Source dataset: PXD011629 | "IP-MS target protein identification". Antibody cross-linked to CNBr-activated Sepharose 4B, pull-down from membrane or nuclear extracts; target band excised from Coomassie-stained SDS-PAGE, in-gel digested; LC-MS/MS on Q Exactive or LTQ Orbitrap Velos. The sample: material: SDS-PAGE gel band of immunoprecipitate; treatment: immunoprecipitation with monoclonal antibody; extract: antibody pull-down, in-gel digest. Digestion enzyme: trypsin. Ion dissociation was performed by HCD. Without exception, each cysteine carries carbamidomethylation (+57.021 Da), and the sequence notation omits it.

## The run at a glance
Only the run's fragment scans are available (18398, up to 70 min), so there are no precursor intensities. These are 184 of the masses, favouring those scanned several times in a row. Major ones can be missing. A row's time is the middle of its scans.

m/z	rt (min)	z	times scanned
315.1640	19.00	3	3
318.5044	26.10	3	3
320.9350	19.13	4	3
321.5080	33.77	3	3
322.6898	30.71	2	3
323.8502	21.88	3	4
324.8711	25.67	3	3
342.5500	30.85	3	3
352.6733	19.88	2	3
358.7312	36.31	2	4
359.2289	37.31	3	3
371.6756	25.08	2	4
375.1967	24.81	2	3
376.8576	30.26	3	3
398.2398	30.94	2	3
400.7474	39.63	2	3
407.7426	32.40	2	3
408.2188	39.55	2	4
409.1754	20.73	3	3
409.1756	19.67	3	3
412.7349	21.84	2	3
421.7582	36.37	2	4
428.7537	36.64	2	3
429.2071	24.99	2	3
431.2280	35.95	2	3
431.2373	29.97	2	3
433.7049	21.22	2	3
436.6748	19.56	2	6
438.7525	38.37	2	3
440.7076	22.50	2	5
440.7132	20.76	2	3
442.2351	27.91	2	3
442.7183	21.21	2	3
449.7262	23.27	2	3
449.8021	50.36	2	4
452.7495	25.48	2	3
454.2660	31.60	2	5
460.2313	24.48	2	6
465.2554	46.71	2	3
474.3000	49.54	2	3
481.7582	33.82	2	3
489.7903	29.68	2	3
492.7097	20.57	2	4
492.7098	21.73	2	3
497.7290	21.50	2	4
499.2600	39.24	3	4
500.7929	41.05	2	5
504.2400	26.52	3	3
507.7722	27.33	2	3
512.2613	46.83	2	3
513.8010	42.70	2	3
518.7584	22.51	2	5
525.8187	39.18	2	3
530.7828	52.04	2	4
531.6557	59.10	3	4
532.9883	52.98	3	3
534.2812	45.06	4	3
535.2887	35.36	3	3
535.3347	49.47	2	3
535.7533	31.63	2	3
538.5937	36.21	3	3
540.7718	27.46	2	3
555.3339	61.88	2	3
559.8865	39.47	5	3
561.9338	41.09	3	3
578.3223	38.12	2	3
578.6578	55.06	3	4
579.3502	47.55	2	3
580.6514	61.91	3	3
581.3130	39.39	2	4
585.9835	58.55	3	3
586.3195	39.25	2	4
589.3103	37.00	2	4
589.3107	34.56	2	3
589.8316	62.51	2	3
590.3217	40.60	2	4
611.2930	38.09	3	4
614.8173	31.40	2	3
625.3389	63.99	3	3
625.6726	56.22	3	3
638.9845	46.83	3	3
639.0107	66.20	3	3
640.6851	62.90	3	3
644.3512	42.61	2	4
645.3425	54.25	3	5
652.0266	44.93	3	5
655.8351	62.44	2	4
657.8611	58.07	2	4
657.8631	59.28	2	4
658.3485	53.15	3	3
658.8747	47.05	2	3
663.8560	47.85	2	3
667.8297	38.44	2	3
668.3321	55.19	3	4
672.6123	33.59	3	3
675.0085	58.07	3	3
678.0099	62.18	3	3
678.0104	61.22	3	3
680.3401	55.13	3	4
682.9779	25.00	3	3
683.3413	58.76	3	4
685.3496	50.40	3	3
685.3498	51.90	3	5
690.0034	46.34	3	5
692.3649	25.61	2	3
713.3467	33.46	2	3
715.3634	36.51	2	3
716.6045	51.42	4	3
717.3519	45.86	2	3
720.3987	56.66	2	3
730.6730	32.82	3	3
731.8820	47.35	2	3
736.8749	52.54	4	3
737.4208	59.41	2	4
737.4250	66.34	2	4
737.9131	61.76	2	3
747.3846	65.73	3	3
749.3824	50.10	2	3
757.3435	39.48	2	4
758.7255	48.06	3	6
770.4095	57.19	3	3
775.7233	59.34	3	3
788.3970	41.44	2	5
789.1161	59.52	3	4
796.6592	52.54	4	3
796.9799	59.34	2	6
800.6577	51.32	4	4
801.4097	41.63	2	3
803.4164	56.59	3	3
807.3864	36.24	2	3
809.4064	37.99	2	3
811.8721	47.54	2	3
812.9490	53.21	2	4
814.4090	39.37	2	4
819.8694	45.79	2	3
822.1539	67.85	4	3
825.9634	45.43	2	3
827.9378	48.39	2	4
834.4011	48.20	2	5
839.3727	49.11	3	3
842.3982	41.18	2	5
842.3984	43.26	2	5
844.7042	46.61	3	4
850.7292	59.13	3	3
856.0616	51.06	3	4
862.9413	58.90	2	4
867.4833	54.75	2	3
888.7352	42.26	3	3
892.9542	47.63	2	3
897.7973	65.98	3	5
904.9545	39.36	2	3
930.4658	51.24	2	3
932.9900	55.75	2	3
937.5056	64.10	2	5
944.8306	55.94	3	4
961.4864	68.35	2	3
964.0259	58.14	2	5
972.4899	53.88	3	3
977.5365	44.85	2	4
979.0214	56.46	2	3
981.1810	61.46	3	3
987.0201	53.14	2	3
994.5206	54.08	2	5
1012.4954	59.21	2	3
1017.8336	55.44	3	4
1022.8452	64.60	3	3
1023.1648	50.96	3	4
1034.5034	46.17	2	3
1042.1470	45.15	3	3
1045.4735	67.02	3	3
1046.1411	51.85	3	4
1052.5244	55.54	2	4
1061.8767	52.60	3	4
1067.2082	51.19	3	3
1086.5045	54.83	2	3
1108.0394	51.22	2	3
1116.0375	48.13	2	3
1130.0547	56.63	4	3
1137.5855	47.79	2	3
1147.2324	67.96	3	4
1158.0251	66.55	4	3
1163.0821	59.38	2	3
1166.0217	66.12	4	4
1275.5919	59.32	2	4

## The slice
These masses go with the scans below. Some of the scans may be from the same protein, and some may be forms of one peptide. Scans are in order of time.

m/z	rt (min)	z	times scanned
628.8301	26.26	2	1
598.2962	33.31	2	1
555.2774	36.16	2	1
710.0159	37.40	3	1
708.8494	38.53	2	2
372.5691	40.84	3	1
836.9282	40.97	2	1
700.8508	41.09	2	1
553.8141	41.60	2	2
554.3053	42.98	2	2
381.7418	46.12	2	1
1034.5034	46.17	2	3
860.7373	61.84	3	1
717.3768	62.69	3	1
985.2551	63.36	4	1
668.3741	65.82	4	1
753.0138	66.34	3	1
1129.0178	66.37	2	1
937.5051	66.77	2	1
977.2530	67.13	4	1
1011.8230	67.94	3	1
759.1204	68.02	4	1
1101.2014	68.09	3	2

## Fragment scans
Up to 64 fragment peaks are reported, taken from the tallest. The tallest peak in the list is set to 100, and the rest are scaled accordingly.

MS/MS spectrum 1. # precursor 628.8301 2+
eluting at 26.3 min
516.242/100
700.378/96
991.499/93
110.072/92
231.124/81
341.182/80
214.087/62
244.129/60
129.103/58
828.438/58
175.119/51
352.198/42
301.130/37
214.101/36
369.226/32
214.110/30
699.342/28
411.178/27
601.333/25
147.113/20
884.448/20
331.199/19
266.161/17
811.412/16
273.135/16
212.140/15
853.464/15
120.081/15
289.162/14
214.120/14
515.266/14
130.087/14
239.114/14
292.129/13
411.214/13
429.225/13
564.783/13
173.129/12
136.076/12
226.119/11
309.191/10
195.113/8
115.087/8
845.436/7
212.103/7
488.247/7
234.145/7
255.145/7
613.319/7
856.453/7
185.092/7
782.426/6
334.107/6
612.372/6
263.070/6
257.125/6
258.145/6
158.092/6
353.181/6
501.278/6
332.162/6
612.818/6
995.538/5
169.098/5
Matched peaks: 175.119 -> y1+ +R, 369.226 -> y3+ +PP, 700.378 -> y6+ +PYA, 828.438 -> y7+ +Q, 991.499 -> y8+ +Y, 564.783 -> y9++ +H, 266.161 -> b2+ +KH, 429.225 -> b3+ +Y, 158.092 -> y1-NH3+, 255.145 -> y2-NH3+, 352.198 -> y3-NH3+, 811.412 -> y7-NH3+, 411.214 -> b3-H2O+, 332.162 -> int PYA, 110.072 -> H immonium, 136.076 -> Y immonium
Potential peptides:
  KHYQPYAPPR, 99%

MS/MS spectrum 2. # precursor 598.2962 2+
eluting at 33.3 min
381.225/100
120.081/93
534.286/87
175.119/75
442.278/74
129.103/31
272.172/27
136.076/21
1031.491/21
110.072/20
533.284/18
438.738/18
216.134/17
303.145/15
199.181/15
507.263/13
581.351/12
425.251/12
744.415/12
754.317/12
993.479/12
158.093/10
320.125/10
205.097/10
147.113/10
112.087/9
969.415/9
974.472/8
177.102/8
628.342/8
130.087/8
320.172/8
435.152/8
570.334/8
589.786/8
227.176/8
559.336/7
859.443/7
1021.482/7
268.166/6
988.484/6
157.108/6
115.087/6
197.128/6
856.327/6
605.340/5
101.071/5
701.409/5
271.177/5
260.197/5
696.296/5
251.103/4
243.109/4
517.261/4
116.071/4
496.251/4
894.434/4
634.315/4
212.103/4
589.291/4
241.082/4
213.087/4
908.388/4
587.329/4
Matched peaks: 175.119 -> y1+ +R, 442.278 -> y4+ +PGL, 381.225 -> y6++ +YR, 438.738 -> y7++ +D, 496.251 -> y8++ +D, 205.097 -> b2+ +FG, 320.125 -> b3+ +D, 435.152 -> b4+ +D, 754.317 -> b6+ +YR, 908.388 -> b8+ +PG, 1021.482 -> b9+ +L, 157.108 -> y1-H2O+, 158.093 -> y1-NH3+, 271.177 -> y2-NH3+, 425.251 -> y4-NH3+, 581.351 -> y5-NH3+, 744.415 -> y6-NH3+, 859.443 -> y7-NH3+, 974.472 -> y8-NH3+, 1031.491 -> y9-NH3+, 177.102 -> a2+, 993.479 -> a9+, 589.291 -> p-H2O++, 589.786 -> p-NH3++, 268.166 -> int PGL, 320.172 -> int YR, 112.087 -> R-NH3 immonium, 120.081 -> F immonium, 136.076 -> Y immonium
Potential peptides:
  FGDDYRPGLR, 99%

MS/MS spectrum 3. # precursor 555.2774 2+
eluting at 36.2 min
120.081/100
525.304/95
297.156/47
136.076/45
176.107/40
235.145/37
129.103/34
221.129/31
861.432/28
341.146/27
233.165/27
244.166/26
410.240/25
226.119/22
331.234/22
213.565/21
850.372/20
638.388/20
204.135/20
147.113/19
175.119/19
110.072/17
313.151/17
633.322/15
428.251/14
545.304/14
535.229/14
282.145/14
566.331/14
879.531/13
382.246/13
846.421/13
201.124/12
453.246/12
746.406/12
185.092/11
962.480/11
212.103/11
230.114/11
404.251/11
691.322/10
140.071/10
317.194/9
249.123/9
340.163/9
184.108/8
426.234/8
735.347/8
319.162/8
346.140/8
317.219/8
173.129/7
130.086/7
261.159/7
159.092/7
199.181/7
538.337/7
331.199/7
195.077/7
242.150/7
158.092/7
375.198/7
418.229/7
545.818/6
Matched peaks: 147.113 -> y1+ +K, 204.135 -> y2+ +G, 317.219 -> y3+ +L, 404.251 -> y4+ +S, 633.322 -> y6+ +ND, 746.406 -> y7+ +I, 861.432 -> y8+ +D, 962.480 -> y9+ +T, 249.123 -> b2+ +FT, 129.103 -> y1-H2O+, 130.086 -> y1-NH3+, 346.140 -> b3-H2O+, 221.129 -> a2+, 120.081 -> F immonium
Potential peptides:
  FTDINDSLGK, 99%
Apparently also in the isolation window: QTGAILPPSPK (2+), giving 230.114 -> b2+, 244.166 -> y2+, 331.199 -> y3+, 428.251 -> y4+, 525.304 -> y5+, 638.388 -> y6+, 879.531 -> y9+

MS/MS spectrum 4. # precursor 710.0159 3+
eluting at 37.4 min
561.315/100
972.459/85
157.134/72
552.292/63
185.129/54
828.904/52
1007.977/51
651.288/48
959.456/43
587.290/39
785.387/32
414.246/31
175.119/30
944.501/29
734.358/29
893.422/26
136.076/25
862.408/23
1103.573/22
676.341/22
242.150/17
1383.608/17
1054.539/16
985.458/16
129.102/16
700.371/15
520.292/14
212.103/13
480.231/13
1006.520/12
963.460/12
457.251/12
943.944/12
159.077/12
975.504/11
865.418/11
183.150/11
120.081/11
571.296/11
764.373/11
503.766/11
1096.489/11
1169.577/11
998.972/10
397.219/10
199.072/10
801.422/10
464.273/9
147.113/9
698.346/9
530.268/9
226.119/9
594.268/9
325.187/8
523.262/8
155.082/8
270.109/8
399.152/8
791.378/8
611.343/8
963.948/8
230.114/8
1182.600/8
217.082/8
Matched peaks: 175.119 -> y1+ +R, 414.246 -> y4+ +PAA, 561.315 -> y5+ +F, 676.341 -> y6+ +D, 862.408 -> y8+ +GE, 959.456 -> y9+ +P, 480.231 -> y9++, 785.387 -> y14++, 828.904 -> y15++ +S, 893.422 -> y16++ +E, 943.944 -> y17++ +T, 972.459 -> y18++ +G, 1007.977 -> y19++ +A, 185.129 -> b2+ +LA, 242.150 -> b3+ +G, 1169.577 -> b11+, 397.219 -> y4-NH3+, 963.460 -> y18-H2O++, 963.948 -> y18-NH3++, 998.972 -> y19-H2O++, 325.187 -> b4-H2O+, 157.134 -> a2+, 155.082 -> int PG, 159.077 -> int GT, 199.072 -> int ES-H2O, 212.103 -> int AGT-H2O, 217.082 -> int ES, 230.114 -> int AGT, 399.152 -> int PGED, 120.081 -> F immonium
Potential peptides:
  LAGTESPVREEPGEDFPAAR, 99%

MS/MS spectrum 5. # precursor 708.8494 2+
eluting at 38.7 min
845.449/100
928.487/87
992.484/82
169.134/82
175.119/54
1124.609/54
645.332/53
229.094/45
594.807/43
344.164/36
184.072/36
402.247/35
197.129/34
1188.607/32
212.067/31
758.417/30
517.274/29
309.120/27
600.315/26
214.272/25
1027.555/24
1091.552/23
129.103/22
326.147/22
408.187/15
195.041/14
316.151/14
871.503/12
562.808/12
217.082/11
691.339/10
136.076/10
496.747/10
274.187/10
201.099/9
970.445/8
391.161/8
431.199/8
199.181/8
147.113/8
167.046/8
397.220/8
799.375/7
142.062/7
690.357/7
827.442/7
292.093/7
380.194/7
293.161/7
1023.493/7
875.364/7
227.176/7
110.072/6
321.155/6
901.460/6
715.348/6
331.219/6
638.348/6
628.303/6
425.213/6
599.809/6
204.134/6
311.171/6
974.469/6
Matched peaks: 175.119 -> y1+ +R, 274.187 -> y2+ +V, 402.247 -> y3+ +Q, 517.274 -> y4+ +D, 645.332 -> y5+ +Q, 758.417 -> y6+ +L, 845.449 -> y7+ +S, 992.484 -> y8+ +M[Oxidation], 496.747 -> y8++, 1091.552 -> y9+ +V, 1188.607 -> y10+ +P, 594.807 -> y10++, 229.094 -> b2+ +NN, 326.147 -> b3+ +P, 425.213 -> b4+ +V, 628.303 -> y5-NH3+, 827.442 -> y7-H2O+, 928.487 -> y8-CH4SO+, 974.469 -> y8-H2O+, 1027.555 -> y9-CH4SO+, 1124.609 -> y10-CH4SO+, 562.808 -> y10-CH4SO++, 212.067 -> b2-NH3+, 309.120 -> b3-NH3+, 408.187 -> b4-NH3+, 201.099 -> a2+, 397.220 -> a4+, 169.134 -> int PV-CO, 197.129 -> int PV, 311.171 -> int NPV, 344.164 -> int PVM[Oxidation], 431.199 -> int PVM[Oxidation]S
Potential peptides:
  NNPVM[Oxidation]SLQDQVR, 99%

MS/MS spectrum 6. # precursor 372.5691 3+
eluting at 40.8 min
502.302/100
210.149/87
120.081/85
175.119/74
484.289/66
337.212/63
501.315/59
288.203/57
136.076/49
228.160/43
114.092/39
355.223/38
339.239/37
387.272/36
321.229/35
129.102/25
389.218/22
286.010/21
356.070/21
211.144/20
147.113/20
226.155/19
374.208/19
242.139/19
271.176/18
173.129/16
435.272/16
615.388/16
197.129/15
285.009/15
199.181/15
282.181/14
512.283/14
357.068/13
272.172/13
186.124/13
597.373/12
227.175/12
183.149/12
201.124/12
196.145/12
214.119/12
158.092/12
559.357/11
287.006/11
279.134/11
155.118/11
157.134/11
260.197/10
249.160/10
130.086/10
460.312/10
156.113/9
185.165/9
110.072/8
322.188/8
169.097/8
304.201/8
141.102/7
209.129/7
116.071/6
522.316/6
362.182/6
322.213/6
Matched peaks: 175.119 -> y1+ +R, 288.203 -> y2+ +I, 387.272 -> y3+ +V, 501.315 -> y4+ +N, 226.155 -> b2+ +KP, 339.239 -> b3+ +I, 502.302 -> b4+ +Y, 615.388 -> b5+ +I, 158.092 -> y1-NH3+, 271.176 -> y2-NH3+, 209.129 -> b2-NH3+, 321.229 -> b3-H2O+, 322.213 -> b3-NH3+, 484.289 -> b4-H2O+, 597.373 -> b5-H2O+, 183.149 -> int PI-CO, 186.124 -> int NV-CO, 211.144 -> int PI, 214.119 -> int NV, 374.208 -> int PIY, 136.076 -> Y immonium
Potential peptides:
  KPIYINVIR, 99%

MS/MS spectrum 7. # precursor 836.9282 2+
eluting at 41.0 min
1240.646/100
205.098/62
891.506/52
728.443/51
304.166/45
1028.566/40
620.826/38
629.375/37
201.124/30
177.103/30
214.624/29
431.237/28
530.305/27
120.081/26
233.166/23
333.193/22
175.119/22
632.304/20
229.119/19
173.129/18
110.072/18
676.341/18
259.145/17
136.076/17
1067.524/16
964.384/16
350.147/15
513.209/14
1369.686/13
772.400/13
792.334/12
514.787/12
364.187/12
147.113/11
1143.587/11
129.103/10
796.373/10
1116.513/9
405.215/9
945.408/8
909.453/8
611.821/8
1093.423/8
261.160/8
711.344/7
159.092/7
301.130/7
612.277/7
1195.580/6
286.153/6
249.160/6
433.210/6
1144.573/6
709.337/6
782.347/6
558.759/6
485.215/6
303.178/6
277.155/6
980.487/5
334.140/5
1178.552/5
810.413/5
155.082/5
Matched peaks: 175.119 -> y1+ +R, 303.178 -> y2+ +Q, 431.237 -> y4+ +GA, 530.305 -> y5+ +V, 629.375 -> y6+ +V, 728.443 -> y7+ +V, 891.506 -> y8+ +Y, 1028.566 -> y9+ +H, 514.787 -> y9++, 1143.587 -> y10+ +D, 1240.646 -> y11+ +P, 620.826 -> y11++, 1369.686 -> y12+ +E, 205.098 -> b2+ +GF, 304.166 -> b3+ +V, 433.210 -> b4+ +E, 782.347 -> b7+ +PDH, 945.408 -> b8+ +Y, 611.821 -> y11-H2O++, 676.341 -> y12-H2O++, 286.153 -> b3-H2O+, 177.103 -> a2+, 405.215 -> a4+, 201.124 -> int VE-CO, 229.119 -> int VE, 301.130 -> int HY, 350.147 -> int PDH, 513.209 -> int PDHY, 612.277 -> int PDHYV, 711.344 -> int PDHYVV, 110.072 -> H immonium, 120.081 -> F immonium, 136.076 -> Y immonium
Potential peptides:
  GFVEPDHYVVVGAQR, 99%

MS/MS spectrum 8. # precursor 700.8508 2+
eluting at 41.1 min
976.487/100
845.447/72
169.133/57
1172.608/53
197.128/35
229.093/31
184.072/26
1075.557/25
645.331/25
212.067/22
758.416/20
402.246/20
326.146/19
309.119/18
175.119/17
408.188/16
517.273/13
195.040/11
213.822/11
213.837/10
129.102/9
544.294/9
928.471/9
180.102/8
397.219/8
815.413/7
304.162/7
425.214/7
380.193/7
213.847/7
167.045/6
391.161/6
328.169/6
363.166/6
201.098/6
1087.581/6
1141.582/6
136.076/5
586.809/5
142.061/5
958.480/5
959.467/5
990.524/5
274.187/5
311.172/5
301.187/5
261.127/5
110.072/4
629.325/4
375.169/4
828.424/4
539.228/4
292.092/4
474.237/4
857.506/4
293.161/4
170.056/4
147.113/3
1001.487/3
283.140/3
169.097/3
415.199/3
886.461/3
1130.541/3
Compared with scan 5, this peptide measures about 16.00 Da lighter. Shared peaks include that scan's b4+, y1+, y2+, y3+, y4+, y5+, y6+ and y7+. Shifted by that mass, divided by the ion's charge: scan 5's y8+ to 976.487, y9+ to 1075.557, y10+ to 1172.608, y10++ to 586.809.
Matched peaks: 175.119 -> y1+ +R, 274.187 -> y2+ +V, 402.246 -> y3+ +Q, 517.273 -> y4+ +D, 645.331 -> y5+ +Q, 758.416 -> y6+ +L, 845.447 -> y7+ +S, 976.487 -> y8+ +M, 1075.557 -> y9+ +V, 1172.608 -> y10+ +P, 586.809 -> y10++, 229.093 -> b2+ +NN, 326.146 -> b3+ +P, 425.214 -> b4+ +V, 828.424 -> y7-NH3+, 958.480 -> y8-H2O+, 959.467 -> y8-NH3+, 212.067 -> b2-NH3+, 309.119 -> b3-NH3+, 408.188 -> b4-NH3+, 539.228 -> b5-NH3+, 201.098 -> a2+, 397.219 -> a4+, 169.133 -> int PV-CO, 197.128 -> int PV, 311.172 -> int NPV, 328.169 -> int PVM, 415.199 -> int PVMS
Potential peptides:
  NNPVMSLQDQVR, 99%

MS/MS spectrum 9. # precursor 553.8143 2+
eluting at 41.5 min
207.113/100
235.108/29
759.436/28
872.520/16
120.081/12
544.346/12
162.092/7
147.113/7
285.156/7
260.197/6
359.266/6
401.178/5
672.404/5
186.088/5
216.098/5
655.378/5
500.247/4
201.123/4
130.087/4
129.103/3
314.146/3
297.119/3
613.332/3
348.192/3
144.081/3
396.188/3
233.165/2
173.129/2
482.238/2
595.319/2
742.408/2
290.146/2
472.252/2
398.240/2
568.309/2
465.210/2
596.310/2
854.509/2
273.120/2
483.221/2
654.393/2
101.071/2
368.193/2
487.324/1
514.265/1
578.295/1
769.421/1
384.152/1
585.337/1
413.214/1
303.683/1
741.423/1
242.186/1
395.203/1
Matched peaks: 147.113 -> y1+ +K, 260.197 -> y2+ +L, 359.266 -> y3+ +V, 487.324 -> y4+ +Q, 544.346 -> y5+ +G, 672.404 -> y6+ +Q, 759.436 -> y7+ +S, 872.520 -> y8+ +L, 235.108 -> b2+ +SF, 348.192 -> b3+ +L, 129.103 -> y1-H2O+, 130.087 -> y1-NH3+, 242.186 -> y2-H2O+, 655.378 -> y6-NH3+, 741.423 -> y7-H2O+, 742.408 -> y7-NH3+, 854.509 -> y8-H2O+, 207.113 -> a2+, 173.129 -> int LS-CO, 186.088 -> int QG, 201.123 -> int LS, 216.098 -> int SQ, 273.120 -> int SQG, 285.156 -> int GQV, 314.146 -> int QGQ, 398.240 -> int GQVL, 401.178 -> int SQGQ, 413.214 -> int QGQV, 101.071 -> Q immonium, 120.081 -> F immonium
Potential peptides:
  SFLSQGQVLK, 99%

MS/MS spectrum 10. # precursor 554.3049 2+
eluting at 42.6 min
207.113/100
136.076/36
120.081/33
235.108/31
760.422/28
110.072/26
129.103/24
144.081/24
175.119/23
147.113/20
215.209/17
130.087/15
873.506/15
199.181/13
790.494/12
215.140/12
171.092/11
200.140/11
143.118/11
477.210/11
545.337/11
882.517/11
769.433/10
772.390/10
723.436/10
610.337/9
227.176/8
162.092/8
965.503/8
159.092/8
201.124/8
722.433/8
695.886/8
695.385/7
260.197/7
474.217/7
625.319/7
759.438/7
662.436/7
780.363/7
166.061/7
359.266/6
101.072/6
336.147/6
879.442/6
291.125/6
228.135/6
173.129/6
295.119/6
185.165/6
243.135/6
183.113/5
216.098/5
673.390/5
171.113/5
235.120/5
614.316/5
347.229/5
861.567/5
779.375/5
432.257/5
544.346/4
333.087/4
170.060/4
Relative to scan 9, this peptide measures about 0.98 Da heavier. Shared peaks include scan 9's b2+, y1+, y2+, y3+ and y5+. Shifted by that mass: that scan's y6+ to 673.390, y7+ to 760.422, y8+ to 873.506.
Matched peaks: 147.113 -> y1+ +K, 260.197 -> y2+ +L, 359.266 -> y3+ +V, 544.346 -> y5+ +GQ, 673.390 -> y6+ +Q[Deamidated], 760.422 -> y7+ +S, 873.506 -> y8+ +L, 235.108 -> b2+ +SF, 129.103 -> y1-H2O+, 130.087 -> y1-NH3+, 207.113 -> a2+, 101.072 -> Q immonium, 120.081 -> F immonium
Potential peptides:
  SFLSQ[Deamidated]GQVLK, 80%
  SFLSQGQ[Deamidated]VLK, 20%

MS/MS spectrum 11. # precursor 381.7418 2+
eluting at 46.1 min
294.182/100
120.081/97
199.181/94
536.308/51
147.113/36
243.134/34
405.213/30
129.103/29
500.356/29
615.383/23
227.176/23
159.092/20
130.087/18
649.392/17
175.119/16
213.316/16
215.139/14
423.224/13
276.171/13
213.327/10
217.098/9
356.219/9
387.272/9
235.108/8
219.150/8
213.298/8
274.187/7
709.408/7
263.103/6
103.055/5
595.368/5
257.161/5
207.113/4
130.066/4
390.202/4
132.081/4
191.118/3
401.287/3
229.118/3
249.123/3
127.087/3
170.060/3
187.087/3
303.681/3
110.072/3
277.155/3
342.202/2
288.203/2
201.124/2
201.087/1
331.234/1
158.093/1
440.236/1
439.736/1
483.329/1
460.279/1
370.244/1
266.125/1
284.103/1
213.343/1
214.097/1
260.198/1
Matched peaks: nothing assigned
Potential peptides: not identified

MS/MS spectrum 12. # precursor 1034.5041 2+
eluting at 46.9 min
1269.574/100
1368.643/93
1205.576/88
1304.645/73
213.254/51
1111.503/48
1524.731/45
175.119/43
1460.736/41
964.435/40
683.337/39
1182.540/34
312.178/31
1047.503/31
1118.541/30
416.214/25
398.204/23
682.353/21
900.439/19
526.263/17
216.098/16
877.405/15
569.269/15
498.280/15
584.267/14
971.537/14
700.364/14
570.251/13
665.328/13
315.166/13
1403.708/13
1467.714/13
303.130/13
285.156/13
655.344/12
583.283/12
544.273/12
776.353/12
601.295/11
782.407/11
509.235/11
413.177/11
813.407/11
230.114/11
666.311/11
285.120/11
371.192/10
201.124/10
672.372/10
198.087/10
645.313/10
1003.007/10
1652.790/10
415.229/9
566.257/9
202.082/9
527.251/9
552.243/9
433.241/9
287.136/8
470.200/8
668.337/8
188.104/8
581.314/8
Matched peaks: 175.119 -> y1+ +R, 312.178 -> y2+ +H, 498.280 -> y4+ +SV, 645.313 -> y5+ +M[Oxidation], 776.353 -> y6+ +M, 877.405 -> y7+ +T, 964.435 -> y8+ +S, 1111.503 -> y9+ +F, 1182.540 -> y10+ +A, 1269.574 -> y11+ +S, 1368.643 -> y12+ +V, 1467.714 -> y13+ +V, 1524.731 -> y14+ +G, 1652.790 -> y15+ +Q, 201.124 -> b2+ +LS, 315.166 -> b3+ +N, 416.214 -> b4+ +T, 544.273 -> b5+ +Q, 601.295 -> b6+ +G, 700.364 -> b7+ +V, 581.314 -> y5-CH4SO+, 813.407 -> y7-CH4SO+, 900.439 -> y8-CH4SO+, 1047.503 -> y9-CH4SO+, 1118.541 -> y10-CH4SO+, 1205.576 -> y11-CH4SO+, 1304.645 -> y12-CH4SO+, 1403.708 -> y13-CH4SO+, 1460.736 -> y14-CH4SO+, 398.204 -> b4-H2O+, 526.263 -> b5-H2O+, 527.251 -> b5-NH3+, 583.283 -> b6-H2O+, 584.267 -> b6-NH3+, 682.353 -> b7-H2O+, 683.337 -> b7-NH3+, 782.407 -> b8-NH3+, 672.372 -> a7+, 188.104 -> int NT-CO, 198.087 -> int NT-H2O, 202.082 -> int SN, 216.098 -> int NT, 230.114 -> int TQ, 285.120 -> int SNT-H2O, 285.156 -> int QGV, 287.136 -> int TQG, 303.130 -> int SNT
Potential peptides:
  LSNTQGVVSAFSTMM[Oxidation]SVHR, 95%
  LSNTQGVVSAFSTM[Oxidation]MSVHR, 5%

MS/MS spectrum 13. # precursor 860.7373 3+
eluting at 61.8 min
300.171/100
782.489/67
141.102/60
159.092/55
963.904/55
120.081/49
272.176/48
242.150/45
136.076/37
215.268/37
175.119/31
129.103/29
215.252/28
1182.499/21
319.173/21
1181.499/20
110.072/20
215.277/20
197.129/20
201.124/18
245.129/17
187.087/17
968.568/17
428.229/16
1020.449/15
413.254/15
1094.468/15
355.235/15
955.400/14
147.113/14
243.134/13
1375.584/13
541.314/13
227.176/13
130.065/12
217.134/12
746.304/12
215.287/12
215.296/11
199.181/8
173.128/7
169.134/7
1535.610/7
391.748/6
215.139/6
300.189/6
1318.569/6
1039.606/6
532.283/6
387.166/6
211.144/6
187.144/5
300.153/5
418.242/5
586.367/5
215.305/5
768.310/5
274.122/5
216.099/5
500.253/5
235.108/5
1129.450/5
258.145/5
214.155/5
Matched peaks: 175.119 -> y1+ +R, 319.173 -> y3+ +GS, 418.242 -> y4+ +V, 532.283 -> y5+ +N, 1094.468 -> y9+, 1181.499 -> y10+ +S, 1318.569 -> y11+ +H, 1375.584 -> y12+ +G, 1535.610 -> y13+ +C, 768.310 -> y13++, 963.904 -> y16++ +PFF, 1020.449 -> y17++ +I, 300.171 -> b2+ +LW, 413.254 -> b3+ +L, 541.314 -> b4+ +Q, 955.400 -> y16-NH3++, 272.176 -> a2+, 211.144 -> int IP, 214.155 -> int LQ-CO, 217.134 -> int PF-CO, 242.150 -> int LQ, 245.129 -> int PF, 355.235 -> int LQI, 428.229 -> int WLQ, 746.304 -> int PFFCGH, 110.072 -> H immonium, 120.081 -> F immonium, 159.092 -> W immonium, 1182.499 -> y10+ M+1
Potential peptides:
  LWLQIPFFCGHSSECWNVGSR, 99%

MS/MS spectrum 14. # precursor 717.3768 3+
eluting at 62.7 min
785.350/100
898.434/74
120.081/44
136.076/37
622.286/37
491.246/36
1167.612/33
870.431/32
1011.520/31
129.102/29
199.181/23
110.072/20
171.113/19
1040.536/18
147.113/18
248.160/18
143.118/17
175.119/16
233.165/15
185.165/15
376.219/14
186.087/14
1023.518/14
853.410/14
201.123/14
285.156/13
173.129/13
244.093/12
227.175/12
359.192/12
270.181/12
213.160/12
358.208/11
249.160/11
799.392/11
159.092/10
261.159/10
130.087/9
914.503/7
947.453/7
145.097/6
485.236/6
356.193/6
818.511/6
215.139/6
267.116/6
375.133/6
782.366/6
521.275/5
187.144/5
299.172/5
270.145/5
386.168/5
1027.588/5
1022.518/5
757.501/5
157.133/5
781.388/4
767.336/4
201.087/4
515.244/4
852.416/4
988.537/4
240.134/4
Matched peaks: 147.113 -> y1+ +K, 248.160 -> y2+ +T, 376.219 -> y3+ +Q, 491.246 -> y4+ +D, 622.286 -> y5+ +M, 785.350 -> y6+ +Y, 898.434 -> y7+ +I, 1011.520 -> y8+ +L, 1167.612 -> y10+ +GV, 171.113 -> b2+ +VA, 285.156 -> b3+ +N, 356.193 -> b4+ +A, 485.236 -> b5+ +E, 799.392 -> b8+ +SLN, 870.431 -> b9+ +A, 1040.536 -> b11+ +IG, 129.102 -> y1-H2O+, 130.087 -> y1-NH3+, 358.208 -> y3-H2O+, 359.192 -> y3-NH3+, 767.336 -> y6-H2O+, 781.388 -> b8-H2O+, 782.366 -> b8-NH3+, 852.416 -> b9-H2O+, 853.410 -> b9-NH3+, 1022.518 -> b11-H2O+, 1023.518 -> b11-NH3+, 143.118 -> a2+, 173.129 -> int SL-CO, 185.165 -> int VL-CO, 186.087 -> int AN, 199.181 -> int LI-CO, 201.087 -> int AE, 201.123 -> int SL, 213.160 -> int VL, 227.175 -> int LI, 244.093 -> int DQ, 270.181 -> int IGV, 299.172 -> int LNA, 375.133 -> int MDQ, 386.168 -> int ANAE, 136.076 -> Y immonium
Potential peptides:
  VANAESLNAIGVLIYMDQTK, 99%

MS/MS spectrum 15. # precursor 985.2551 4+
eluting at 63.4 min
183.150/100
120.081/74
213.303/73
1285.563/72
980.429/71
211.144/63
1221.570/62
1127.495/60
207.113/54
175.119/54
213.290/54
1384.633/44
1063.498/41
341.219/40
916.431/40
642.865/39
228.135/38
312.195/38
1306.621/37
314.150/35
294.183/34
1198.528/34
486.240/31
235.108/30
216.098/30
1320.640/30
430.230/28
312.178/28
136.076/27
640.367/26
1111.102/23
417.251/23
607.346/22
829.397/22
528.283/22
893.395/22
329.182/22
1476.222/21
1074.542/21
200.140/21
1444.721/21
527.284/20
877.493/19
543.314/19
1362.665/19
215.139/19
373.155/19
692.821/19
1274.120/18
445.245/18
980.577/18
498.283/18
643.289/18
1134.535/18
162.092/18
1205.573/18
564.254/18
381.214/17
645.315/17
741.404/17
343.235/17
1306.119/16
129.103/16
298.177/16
Against scan 12, the neutral mass is about 1870.00 Da heavier. The peaks in common include scan 12's y1+, y2+, y4+ and y5+.
Matched peaks: 175.119 -> y1+ +R, 312.178 -> y2+ +H, 498.283 -> y4+ +SV, 645.315 -> y5+ +M[Oxidation], 893.395 -> y7+ +TM[Oxidation], 980.429 -> y8+ +S, 1127.495 -> y9+ +F, 564.254 -> y9++, 1198.528 -> y10+ +A, 1285.563 -> y11+ +S, 643.289 -> y11++, 1384.633 -> y12+ +V, 692.821 -> y12++, 1306.119 -> y24++, 1362.665 -> y25++ +L, 1476.222 -> y27++ +NL, 235.108 -> b2+ +FS, 445.245 -> b4+ +PL, 829.397 -> y7-CH4SO+, 916.431 -> y8-CH4SO+, 1063.498 -> y9-CH4SO+, 1134.535 -> y10-CH4SO+, 1221.570 -> y11-CH4SO+, 1320.640 -> y12-CH4SO+, 1274.120 -> y24-CH4SO++, 314.150 -> b3-H2O+, 528.283 -> b5-H2O+, 207.113 -> a2+, 417.251 -> a4+, 298.177 -> int SPL, 329.182 -> int TNL, 341.219 -> int NLI, 430.230 -> int LTTN, 527.284 -> int PLTTN, 640.367 -> int PLTTNL, 120.081 -> F immonium, 1306.621 -> y24++ M+1
Potential peptides:
  FSPLTTNLINLLAENGRLSNTQGVVSAFSTM[Oxidation]M[Oxidation]SVHR, 90%

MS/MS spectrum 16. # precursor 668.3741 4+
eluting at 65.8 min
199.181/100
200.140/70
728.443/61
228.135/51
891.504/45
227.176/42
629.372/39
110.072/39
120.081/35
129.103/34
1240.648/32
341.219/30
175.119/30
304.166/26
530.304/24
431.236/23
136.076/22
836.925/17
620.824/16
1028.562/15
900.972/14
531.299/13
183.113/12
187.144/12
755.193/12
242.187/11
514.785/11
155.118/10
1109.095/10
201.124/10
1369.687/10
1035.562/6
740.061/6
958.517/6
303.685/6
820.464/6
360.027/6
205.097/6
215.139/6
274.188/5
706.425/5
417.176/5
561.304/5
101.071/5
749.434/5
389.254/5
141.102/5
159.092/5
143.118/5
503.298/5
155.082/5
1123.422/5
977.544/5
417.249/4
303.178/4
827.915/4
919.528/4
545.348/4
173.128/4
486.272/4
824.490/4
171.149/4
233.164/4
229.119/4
Relative to scan 7, this peptide measures about 997.63 Da heavier. Recurring here: that scan's y6+, y7+, y8+, y9+, y9++, y11+, y11++ and y12+.
Matched peaks: 175.119 -> y1+ +R, 303.178 -> y2+ +Q, 431.236 -> y4+ +GA, 530.304 -> y5+ +V, 629.372 -> y6+ +V, 728.443 -> y7+ +V, 891.504 -> y8+ +Y, 1028.562 -> y9+ +H, 514.785 -> y9++, 1240.648 -> y11+ +PD, 620.824 -> y11++, 1369.687 -> y12+ +E, 836.925 -> y15++ +GFV, 900.972 -> y16++ +K, 1035.562 -> y19++ +GVI, 1109.095 -> y20++ +F, 227.176 -> b2+ +IL, 341.219 -> b3+ +N, 827.915 -> y15-H2O++, 199.181 -> a2+, 200.140 -> int LN-CO, 201.124 -> int VE-CO, 205.097 -> int FG, 228.135 -> int LN, 229.119 -> int VE, 242.187 -> int IK, 304.166 -> int FGV, 417.249 -> int IFGV, 101.071 -> Q immonium, 110.072 -> H immonium, 120.081 -> F immonium, 136.076 -> Y immonium
Potential peptides:
  ILNIFGVIKGFVEPDHYVVVGAQR, 99%

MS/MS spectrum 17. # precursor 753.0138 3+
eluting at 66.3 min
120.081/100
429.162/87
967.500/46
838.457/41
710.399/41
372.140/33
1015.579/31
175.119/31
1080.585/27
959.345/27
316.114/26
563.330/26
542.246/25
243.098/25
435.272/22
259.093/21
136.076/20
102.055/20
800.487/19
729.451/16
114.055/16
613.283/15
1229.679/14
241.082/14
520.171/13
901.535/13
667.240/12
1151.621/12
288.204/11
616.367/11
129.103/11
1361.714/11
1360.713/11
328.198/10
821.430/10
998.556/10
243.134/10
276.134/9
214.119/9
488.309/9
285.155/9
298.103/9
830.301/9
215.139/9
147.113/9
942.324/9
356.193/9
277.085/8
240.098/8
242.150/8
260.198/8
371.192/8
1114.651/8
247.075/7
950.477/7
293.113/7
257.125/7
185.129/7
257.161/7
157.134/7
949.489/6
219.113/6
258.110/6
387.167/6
Matched peaks: 175.119 -> y1+ +R, 288.204 -> y2+ +I, 435.272 -> y3+ +F, 563.330 -> y4+ +Q, 710.399 -> y5+ +F, 838.457 -> y6+ +Q, 967.500 -> y7+ +E, 1080.585 -> y8+ +L, 1151.621 -> y9+ +A, 277.085 -> b2+ +M[Oxidation]E, 520.171 -> b4+ +NE, 667.240 -> b5+ +F, 830.301 -> b6+ +Y, 959.345 -> b7+ +E, 821.430 -> y6-NH3+, 949.489 -> y7-H2O+, 950.477 -> y7-NH3+, 942.324 -> b7-NH3+, 157.134 -> int AL-CO, 185.129 -> int AL, 215.139 -> int LE-CO, 219.113 -> int FA, 240.098 -> int EQ-H2O, 243.134 -> int LE, 258.110 -> int EQ, 276.134 -> int QF, 293.113 -> int YE, 371.192 -> int LEQ, 102.055 -> E immonium, 120.081 -> F immonium, 136.076 -> Y immonium
Potential peptides:
  M[Oxidation]ENEFYEFALEQFQFIR, 99%

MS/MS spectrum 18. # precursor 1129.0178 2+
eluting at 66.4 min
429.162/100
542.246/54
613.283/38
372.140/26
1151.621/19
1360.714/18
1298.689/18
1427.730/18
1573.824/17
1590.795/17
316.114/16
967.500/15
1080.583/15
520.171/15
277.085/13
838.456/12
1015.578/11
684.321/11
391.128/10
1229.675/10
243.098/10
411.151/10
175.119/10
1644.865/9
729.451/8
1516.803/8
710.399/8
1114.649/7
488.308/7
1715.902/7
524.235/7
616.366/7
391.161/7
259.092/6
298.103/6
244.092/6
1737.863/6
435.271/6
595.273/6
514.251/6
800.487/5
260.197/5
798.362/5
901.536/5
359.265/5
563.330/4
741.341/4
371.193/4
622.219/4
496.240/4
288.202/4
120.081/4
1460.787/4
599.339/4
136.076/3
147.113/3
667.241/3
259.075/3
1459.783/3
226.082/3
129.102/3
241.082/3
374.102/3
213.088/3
The same neutral mass as scan 17, at another charge and at about the same time. The peaks in common include that scan's y2+, y3+, y4+, y5+, y6+, y7+, y8+ and y9+.
Matched peaks: 175.119 -> y1+ +R, 288.202 -> y2+ +I, 435.271 -> y3+ +F, 563.330 -> y4+ +Q, 710.399 -> y5+ +F, 838.456 -> y6+ +Q, 967.500 -> y7+ +E, 1080.583 -> y8+ +L, 1151.621 -> y9+ +A, 1298.689 -> y10+ +F, 1427.730 -> y11+ +E, 1590.795 -> y12+ +Y, 1737.863 -> y13+ +F, 277.085 -> b2+ +M[Oxidation]E, 391.128 -> b3+ +N, 520.171 -> b4+ +E, 667.241 -> b5+ +F, 213.088 -> b2-CH4SO+, 259.075 -> b2-H2O+, 374.102 -> b3-NH3+, 371.193 -> int LEQ, 391.161 -> int NEF, 120.081 -> F immonium, 136.076 -> Y immonium
Potential peptides:
  M[Oxidation]ENEFYEFALEQFQFIR, 99%

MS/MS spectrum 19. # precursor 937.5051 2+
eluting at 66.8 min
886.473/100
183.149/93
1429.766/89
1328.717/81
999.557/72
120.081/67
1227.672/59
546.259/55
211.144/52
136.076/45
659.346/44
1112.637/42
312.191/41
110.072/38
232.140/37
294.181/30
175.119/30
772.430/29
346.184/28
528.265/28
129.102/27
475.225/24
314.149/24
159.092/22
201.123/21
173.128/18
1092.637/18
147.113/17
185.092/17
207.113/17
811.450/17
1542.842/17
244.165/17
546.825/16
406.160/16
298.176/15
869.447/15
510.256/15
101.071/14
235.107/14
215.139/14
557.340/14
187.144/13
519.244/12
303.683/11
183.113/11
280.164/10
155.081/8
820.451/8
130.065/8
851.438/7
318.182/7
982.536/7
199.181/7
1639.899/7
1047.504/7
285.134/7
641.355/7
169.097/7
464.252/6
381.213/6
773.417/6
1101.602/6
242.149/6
Matched peaks: 175.119 -> y1+ +R, 232.140 -> y2+ +G, 346.184 -> y3+ +N, 475.225 -> y4+ +E, 546.259 -> y5+ +A, 659.346 -> y6+ +L, 772.430 -> y7+ +L, 886.473 -> y8+ +N, 999.557 -> y9+ +I, 1112.637 -> y10+ +L, 1227.672 -> y11+ +N[Deamidated], 1328.717 -> y12+ +T, 1429.766 -> y13+ +T, 1542.842 -> y14+ +L, 1639.899 -> y15+ +P, 820.451 -> y15++, 235.107 -> b2+ +FS, 869.447 -> y8-NH3+, 982.536 -> y9-NH3+, 811.450 -> y15-H2O++, 314.149 -> b3-H2O+, 207.113 -> a2+, 183.149 -> int PL-CO, 185.092 -> int SP, 187.144 -> int LT-CO, 211.144 -> int PL, 215.139 -> int LT, 280.164 -> int SPL-H2O, 294.181 -> int PLT-H2O, 298.176 -> int SPL, 312.191 -> int PLT, 528.265 -> int PLTTN[Deamidated], 120.081 -> F immonium
Potential peptides:
  FSPLTTN[Deamidated]LINLLAENGR, 99%

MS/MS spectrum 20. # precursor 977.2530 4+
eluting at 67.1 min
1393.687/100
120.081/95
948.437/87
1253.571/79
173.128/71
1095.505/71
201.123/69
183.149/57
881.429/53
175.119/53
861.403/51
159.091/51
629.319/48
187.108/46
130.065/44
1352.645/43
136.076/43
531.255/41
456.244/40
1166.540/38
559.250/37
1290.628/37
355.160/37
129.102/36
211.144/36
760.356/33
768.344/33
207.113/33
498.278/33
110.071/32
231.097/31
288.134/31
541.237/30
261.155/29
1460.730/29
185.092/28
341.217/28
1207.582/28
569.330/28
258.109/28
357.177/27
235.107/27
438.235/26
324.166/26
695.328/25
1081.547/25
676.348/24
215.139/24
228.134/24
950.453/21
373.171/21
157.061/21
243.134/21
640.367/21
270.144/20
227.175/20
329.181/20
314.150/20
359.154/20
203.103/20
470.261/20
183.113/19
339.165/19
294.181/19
Relative to scan 15, the neutral mass is about 32.01 Da lighter. Recurring here: that scan's b2+, y1+ and y4+. Shifted by that mass: scan 15's y7+ to 861.403, y8+ to 948.437, y9+ to 1095.505, y10+ to 1166.540, y11+ to 1253.571.
Matched peaks: 175.119 -> y1+ +R, 498.278 -> y4+ +SVH, 629.319 -> y5+ +M, 760.356 -> y6+ +M, 861.403 -> y7+ +T, 948.437 -> y8+ +S, 1095.505 -> y9+ +F, 1166.540 -> y10+ +A, 1253.571 -> y11+ +S, 1352.645 -> y12+ +V, 235.107 -> b2+ +FS, 314.150 -> b3-H2O+, 207.113 -> a2+, 324.166 -> int SVH, 329.181 -> int TNL, 341.217 -> int NLI, 640.367 -> int PLTTNL, 110.071 -> H immonium, 120.081 -> F immonium
Potential peptides:
  FSPLTTNLINLLAENGRLSNTQGVVSAFSTMMSVHR, 90%

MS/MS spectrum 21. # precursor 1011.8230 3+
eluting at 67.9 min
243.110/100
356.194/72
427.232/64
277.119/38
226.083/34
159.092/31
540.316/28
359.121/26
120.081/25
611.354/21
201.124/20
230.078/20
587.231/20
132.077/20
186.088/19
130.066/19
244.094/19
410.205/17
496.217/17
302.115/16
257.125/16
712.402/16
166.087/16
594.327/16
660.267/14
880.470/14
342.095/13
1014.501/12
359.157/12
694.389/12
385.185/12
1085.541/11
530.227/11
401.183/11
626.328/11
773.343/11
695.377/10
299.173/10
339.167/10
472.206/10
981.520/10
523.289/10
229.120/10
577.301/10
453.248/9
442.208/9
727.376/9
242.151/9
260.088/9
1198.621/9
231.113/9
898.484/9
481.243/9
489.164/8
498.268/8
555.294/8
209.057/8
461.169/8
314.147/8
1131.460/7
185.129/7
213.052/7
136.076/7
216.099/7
Matched peaks: 166.087 -> y1+ +F, 243.110 -> b2+ +NQ, 356.194 -> b3+ +L, 427.232 -> b4+ +A, 540.316 -> b5+ +L, 611.354 -> b6+ +A, 712.402 -> b7+ +T, 898.484 -> b8+ +W, 277.119 -> y2-H2O+, 226.083 -> b2-NH3+, 339.167 -> b3-NH3+, 410.205 -> b4-NH3+, 523.289 -> b5-NH3+, 594.327 -> b6-NH3+, 694.389 -> b7-H2O+, 695.377 -> b7-NH3+, 880.470 -> b8-H2O+, 981.520 -> b9-H2O+, 185.129 -> int LA, 186.088 -> int QG, 201.124 -> int LS, 216.099 -> int NE-CO, 229.120 -> int DI, 230.078 -> int DN, 242.151 -> int QL, 244.094 -> int NE, 257.125 -> int QGA, 260.088 -> int SGD, 299.173 -> int IQG, 302.115 -> int WD, 314.147 -> int GAAN, 359.121 -> int DNE, 359.157 -> int SGDV, 401.183 -> int DVW, 472.206 -> int IDNE, 530.227 -> int WDID, 120.081 -> F immonium, 159.092 -> W immonium
Potential peptides:
  NQLALATWTIQGAANALSGDVWDIDNEF, 90%

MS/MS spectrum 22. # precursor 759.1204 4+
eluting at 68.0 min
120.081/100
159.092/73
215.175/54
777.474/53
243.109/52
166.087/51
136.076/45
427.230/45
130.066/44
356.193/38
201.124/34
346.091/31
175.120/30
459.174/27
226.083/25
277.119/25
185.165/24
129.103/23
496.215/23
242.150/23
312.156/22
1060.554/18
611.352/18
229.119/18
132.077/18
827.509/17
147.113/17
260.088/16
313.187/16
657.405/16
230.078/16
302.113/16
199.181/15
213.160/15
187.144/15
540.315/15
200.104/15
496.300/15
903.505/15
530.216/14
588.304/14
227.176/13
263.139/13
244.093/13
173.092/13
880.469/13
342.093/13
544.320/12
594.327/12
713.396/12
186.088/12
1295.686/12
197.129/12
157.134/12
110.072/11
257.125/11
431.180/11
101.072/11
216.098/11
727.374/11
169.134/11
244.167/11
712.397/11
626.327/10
Same neutral mass as scan 21, in a different charge state and at about the same time. Recurring here: scan 21's b2+, b3+, b4+, b5+, b6+, b7+ and y1+.
Matched peaks: 166.087 -> y1+ +F, 243.109 -> b2+ +NQ, 356.193 -> b3+ +L, 427.230 -> b4+ +A, 540.315 -> b5+ +L, 611.352 -> b6+ +A, 712.397 -> b7+ +T, 277.119 -> y2-H2O+, 226.083 -> b2-NH3+, 594.327 -> b6-NH3+, 880.469 -> b8-H2O+, 200.104 -> int GAA, 257.125 -> int QGA, 260.088 -> int SGD, 313.187 -> int QLA, 101.072 -> Q immonium, 120.081 -> F immonium, 159.092 -> W immonium
Potential peptides:
  NQLALATWTIQGAANALSGDVWDIDNEF, 90%

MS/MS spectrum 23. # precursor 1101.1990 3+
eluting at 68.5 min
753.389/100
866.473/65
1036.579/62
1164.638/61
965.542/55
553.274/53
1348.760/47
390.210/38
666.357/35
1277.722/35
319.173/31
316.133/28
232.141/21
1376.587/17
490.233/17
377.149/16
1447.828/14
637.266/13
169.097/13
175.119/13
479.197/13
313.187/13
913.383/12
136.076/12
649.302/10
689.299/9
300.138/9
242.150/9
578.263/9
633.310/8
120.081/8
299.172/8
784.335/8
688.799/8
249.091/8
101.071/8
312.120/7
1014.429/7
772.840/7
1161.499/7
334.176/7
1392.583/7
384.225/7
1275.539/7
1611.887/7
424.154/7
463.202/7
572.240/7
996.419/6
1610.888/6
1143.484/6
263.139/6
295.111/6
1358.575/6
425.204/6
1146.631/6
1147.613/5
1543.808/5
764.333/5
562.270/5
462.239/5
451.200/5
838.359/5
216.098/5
Matched peaks: 175.119 -> y1+ +R, 232.141 -> y2+ +G, 319.173 -> y3+ +S, 390.210 -> y4+ +A, 553.274 -> y5+ +Y, 666.357 -> y6+ +L, 753.389 -> y7+ +S, 866.473 -> y8+ +L, 965.542 -> y9+ +V, 1036.579 -> y10+ +A, 1164.638 -> y11+ +Q, 1277.722 -> y12+ +I, 1146.631 -> y11-H2O+, 1147.613 -> y11-NH3+, 169.097 -> int PA, 216.098 -> int ASG, 242.150 -> int QI, 263.139 -> int YV, 295.111 -> int MY, 299.172 -> int QAV, 300.138 -> int PAM, 313.187 -> int IQA, 463.202 -> int PAMY, 562.270 -> int PAMYV, 649.302 -> int PAMYVS, 101.071 -> Q immonium, 120.081 -> F immonium, 136.076 -> Y immonium
Potential peptides:
  MTQIMFETFSCPAMYVSIQAVLSLYASGR, 90%

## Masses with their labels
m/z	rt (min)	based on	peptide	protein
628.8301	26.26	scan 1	KHYQPYAPPR	CD28
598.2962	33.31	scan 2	FGDDYRPGLR	HS2ST1
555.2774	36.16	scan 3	FTDINDSLGK	WWOX
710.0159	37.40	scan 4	LAGTESPVREEPGEDFPAAR	TFRC
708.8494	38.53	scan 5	NNPVM[Oxidation]SLQDQVR	HS2ST1
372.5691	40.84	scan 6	KPIYINVIR	HS2ST1
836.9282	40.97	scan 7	GFVEPDHYVVVGAQR	TFRC
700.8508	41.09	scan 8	NNPVMSLQDQVR	HS2ST1
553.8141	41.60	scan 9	SFLSQGQVLK	ATP5PO
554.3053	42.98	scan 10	SFLSQ[Deamidated]GQVLK (site uncertain)	ATP5PO
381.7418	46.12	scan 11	unknown	-
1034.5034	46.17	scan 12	LSNTQGVVSAFSTMM[Oxidation]SVHR (site uncertain)	ATP5PO
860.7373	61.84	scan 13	LWLQIPFFCGHSSECWNVGSR	HS2ST1
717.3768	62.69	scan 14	VANAESLNAIGVLIYMDQTK	TFRC
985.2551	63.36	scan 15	FSPLTTNLINLLAENGRLSNTQGVVSAFSTM[Oxidation]M[Oxidation]SVHR	ATP5PO
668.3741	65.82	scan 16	ILNIFGVIKGFVEPDHYVVVGAQR	TFRC
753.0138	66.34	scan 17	M[Oxidation]ENEFYEFALEQFQFIR	HS2ST1
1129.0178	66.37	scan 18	M[Oxidation]ENEFYEFALEQFQFIR	HS2ST1
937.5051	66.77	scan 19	FSPLTTN[Deamidated]LINLLAENGR	ATP5PO
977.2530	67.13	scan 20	FSPLTTNLINLLAENGRLSNTQGVVSAFSTMMSVHR	ATP5PO
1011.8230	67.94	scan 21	NQLALATWTIQGAANALSGDVWDIDNEF	TFRC
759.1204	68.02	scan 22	NQLALATWTIQGAANALSGDVWDIDNEF	TFRC
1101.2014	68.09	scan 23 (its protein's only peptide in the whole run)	MTQIMFETFSCPAMYVSIQAVLSLYASGR	Actin-1 (B4FV86) (rests on one peptide)

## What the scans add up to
- Scans 2, 5, 6, 8, 13, 17 and 18: 5 peptides of Heparan sulfate 2-O-sulfotransferase 1 (HS2ST1, Q7LGA3, Homo sapiens). These scans cover residues 112-123, 156-164, 179-188, 214-234 and 312-328 of its 356 residues.
- Scans 4, 7, 14, 16, 21 and 22: 5 peptides of Transferrin receptor protein 1 (TFRC, P02786, Homo sapiens). These scans cover residues 101-120, 268-287, 386-409 and 733-760 of its 760 residues.
- Scans 9, 10, 12, 15, 19 and 20: 4 peptides of ATP synthase peripheral stalk subunit OSCP, mitochondrial (ATP5PO, P48047, Homo sapiens). These scans cover residues 101-136 and 163-172 of its 213 residues.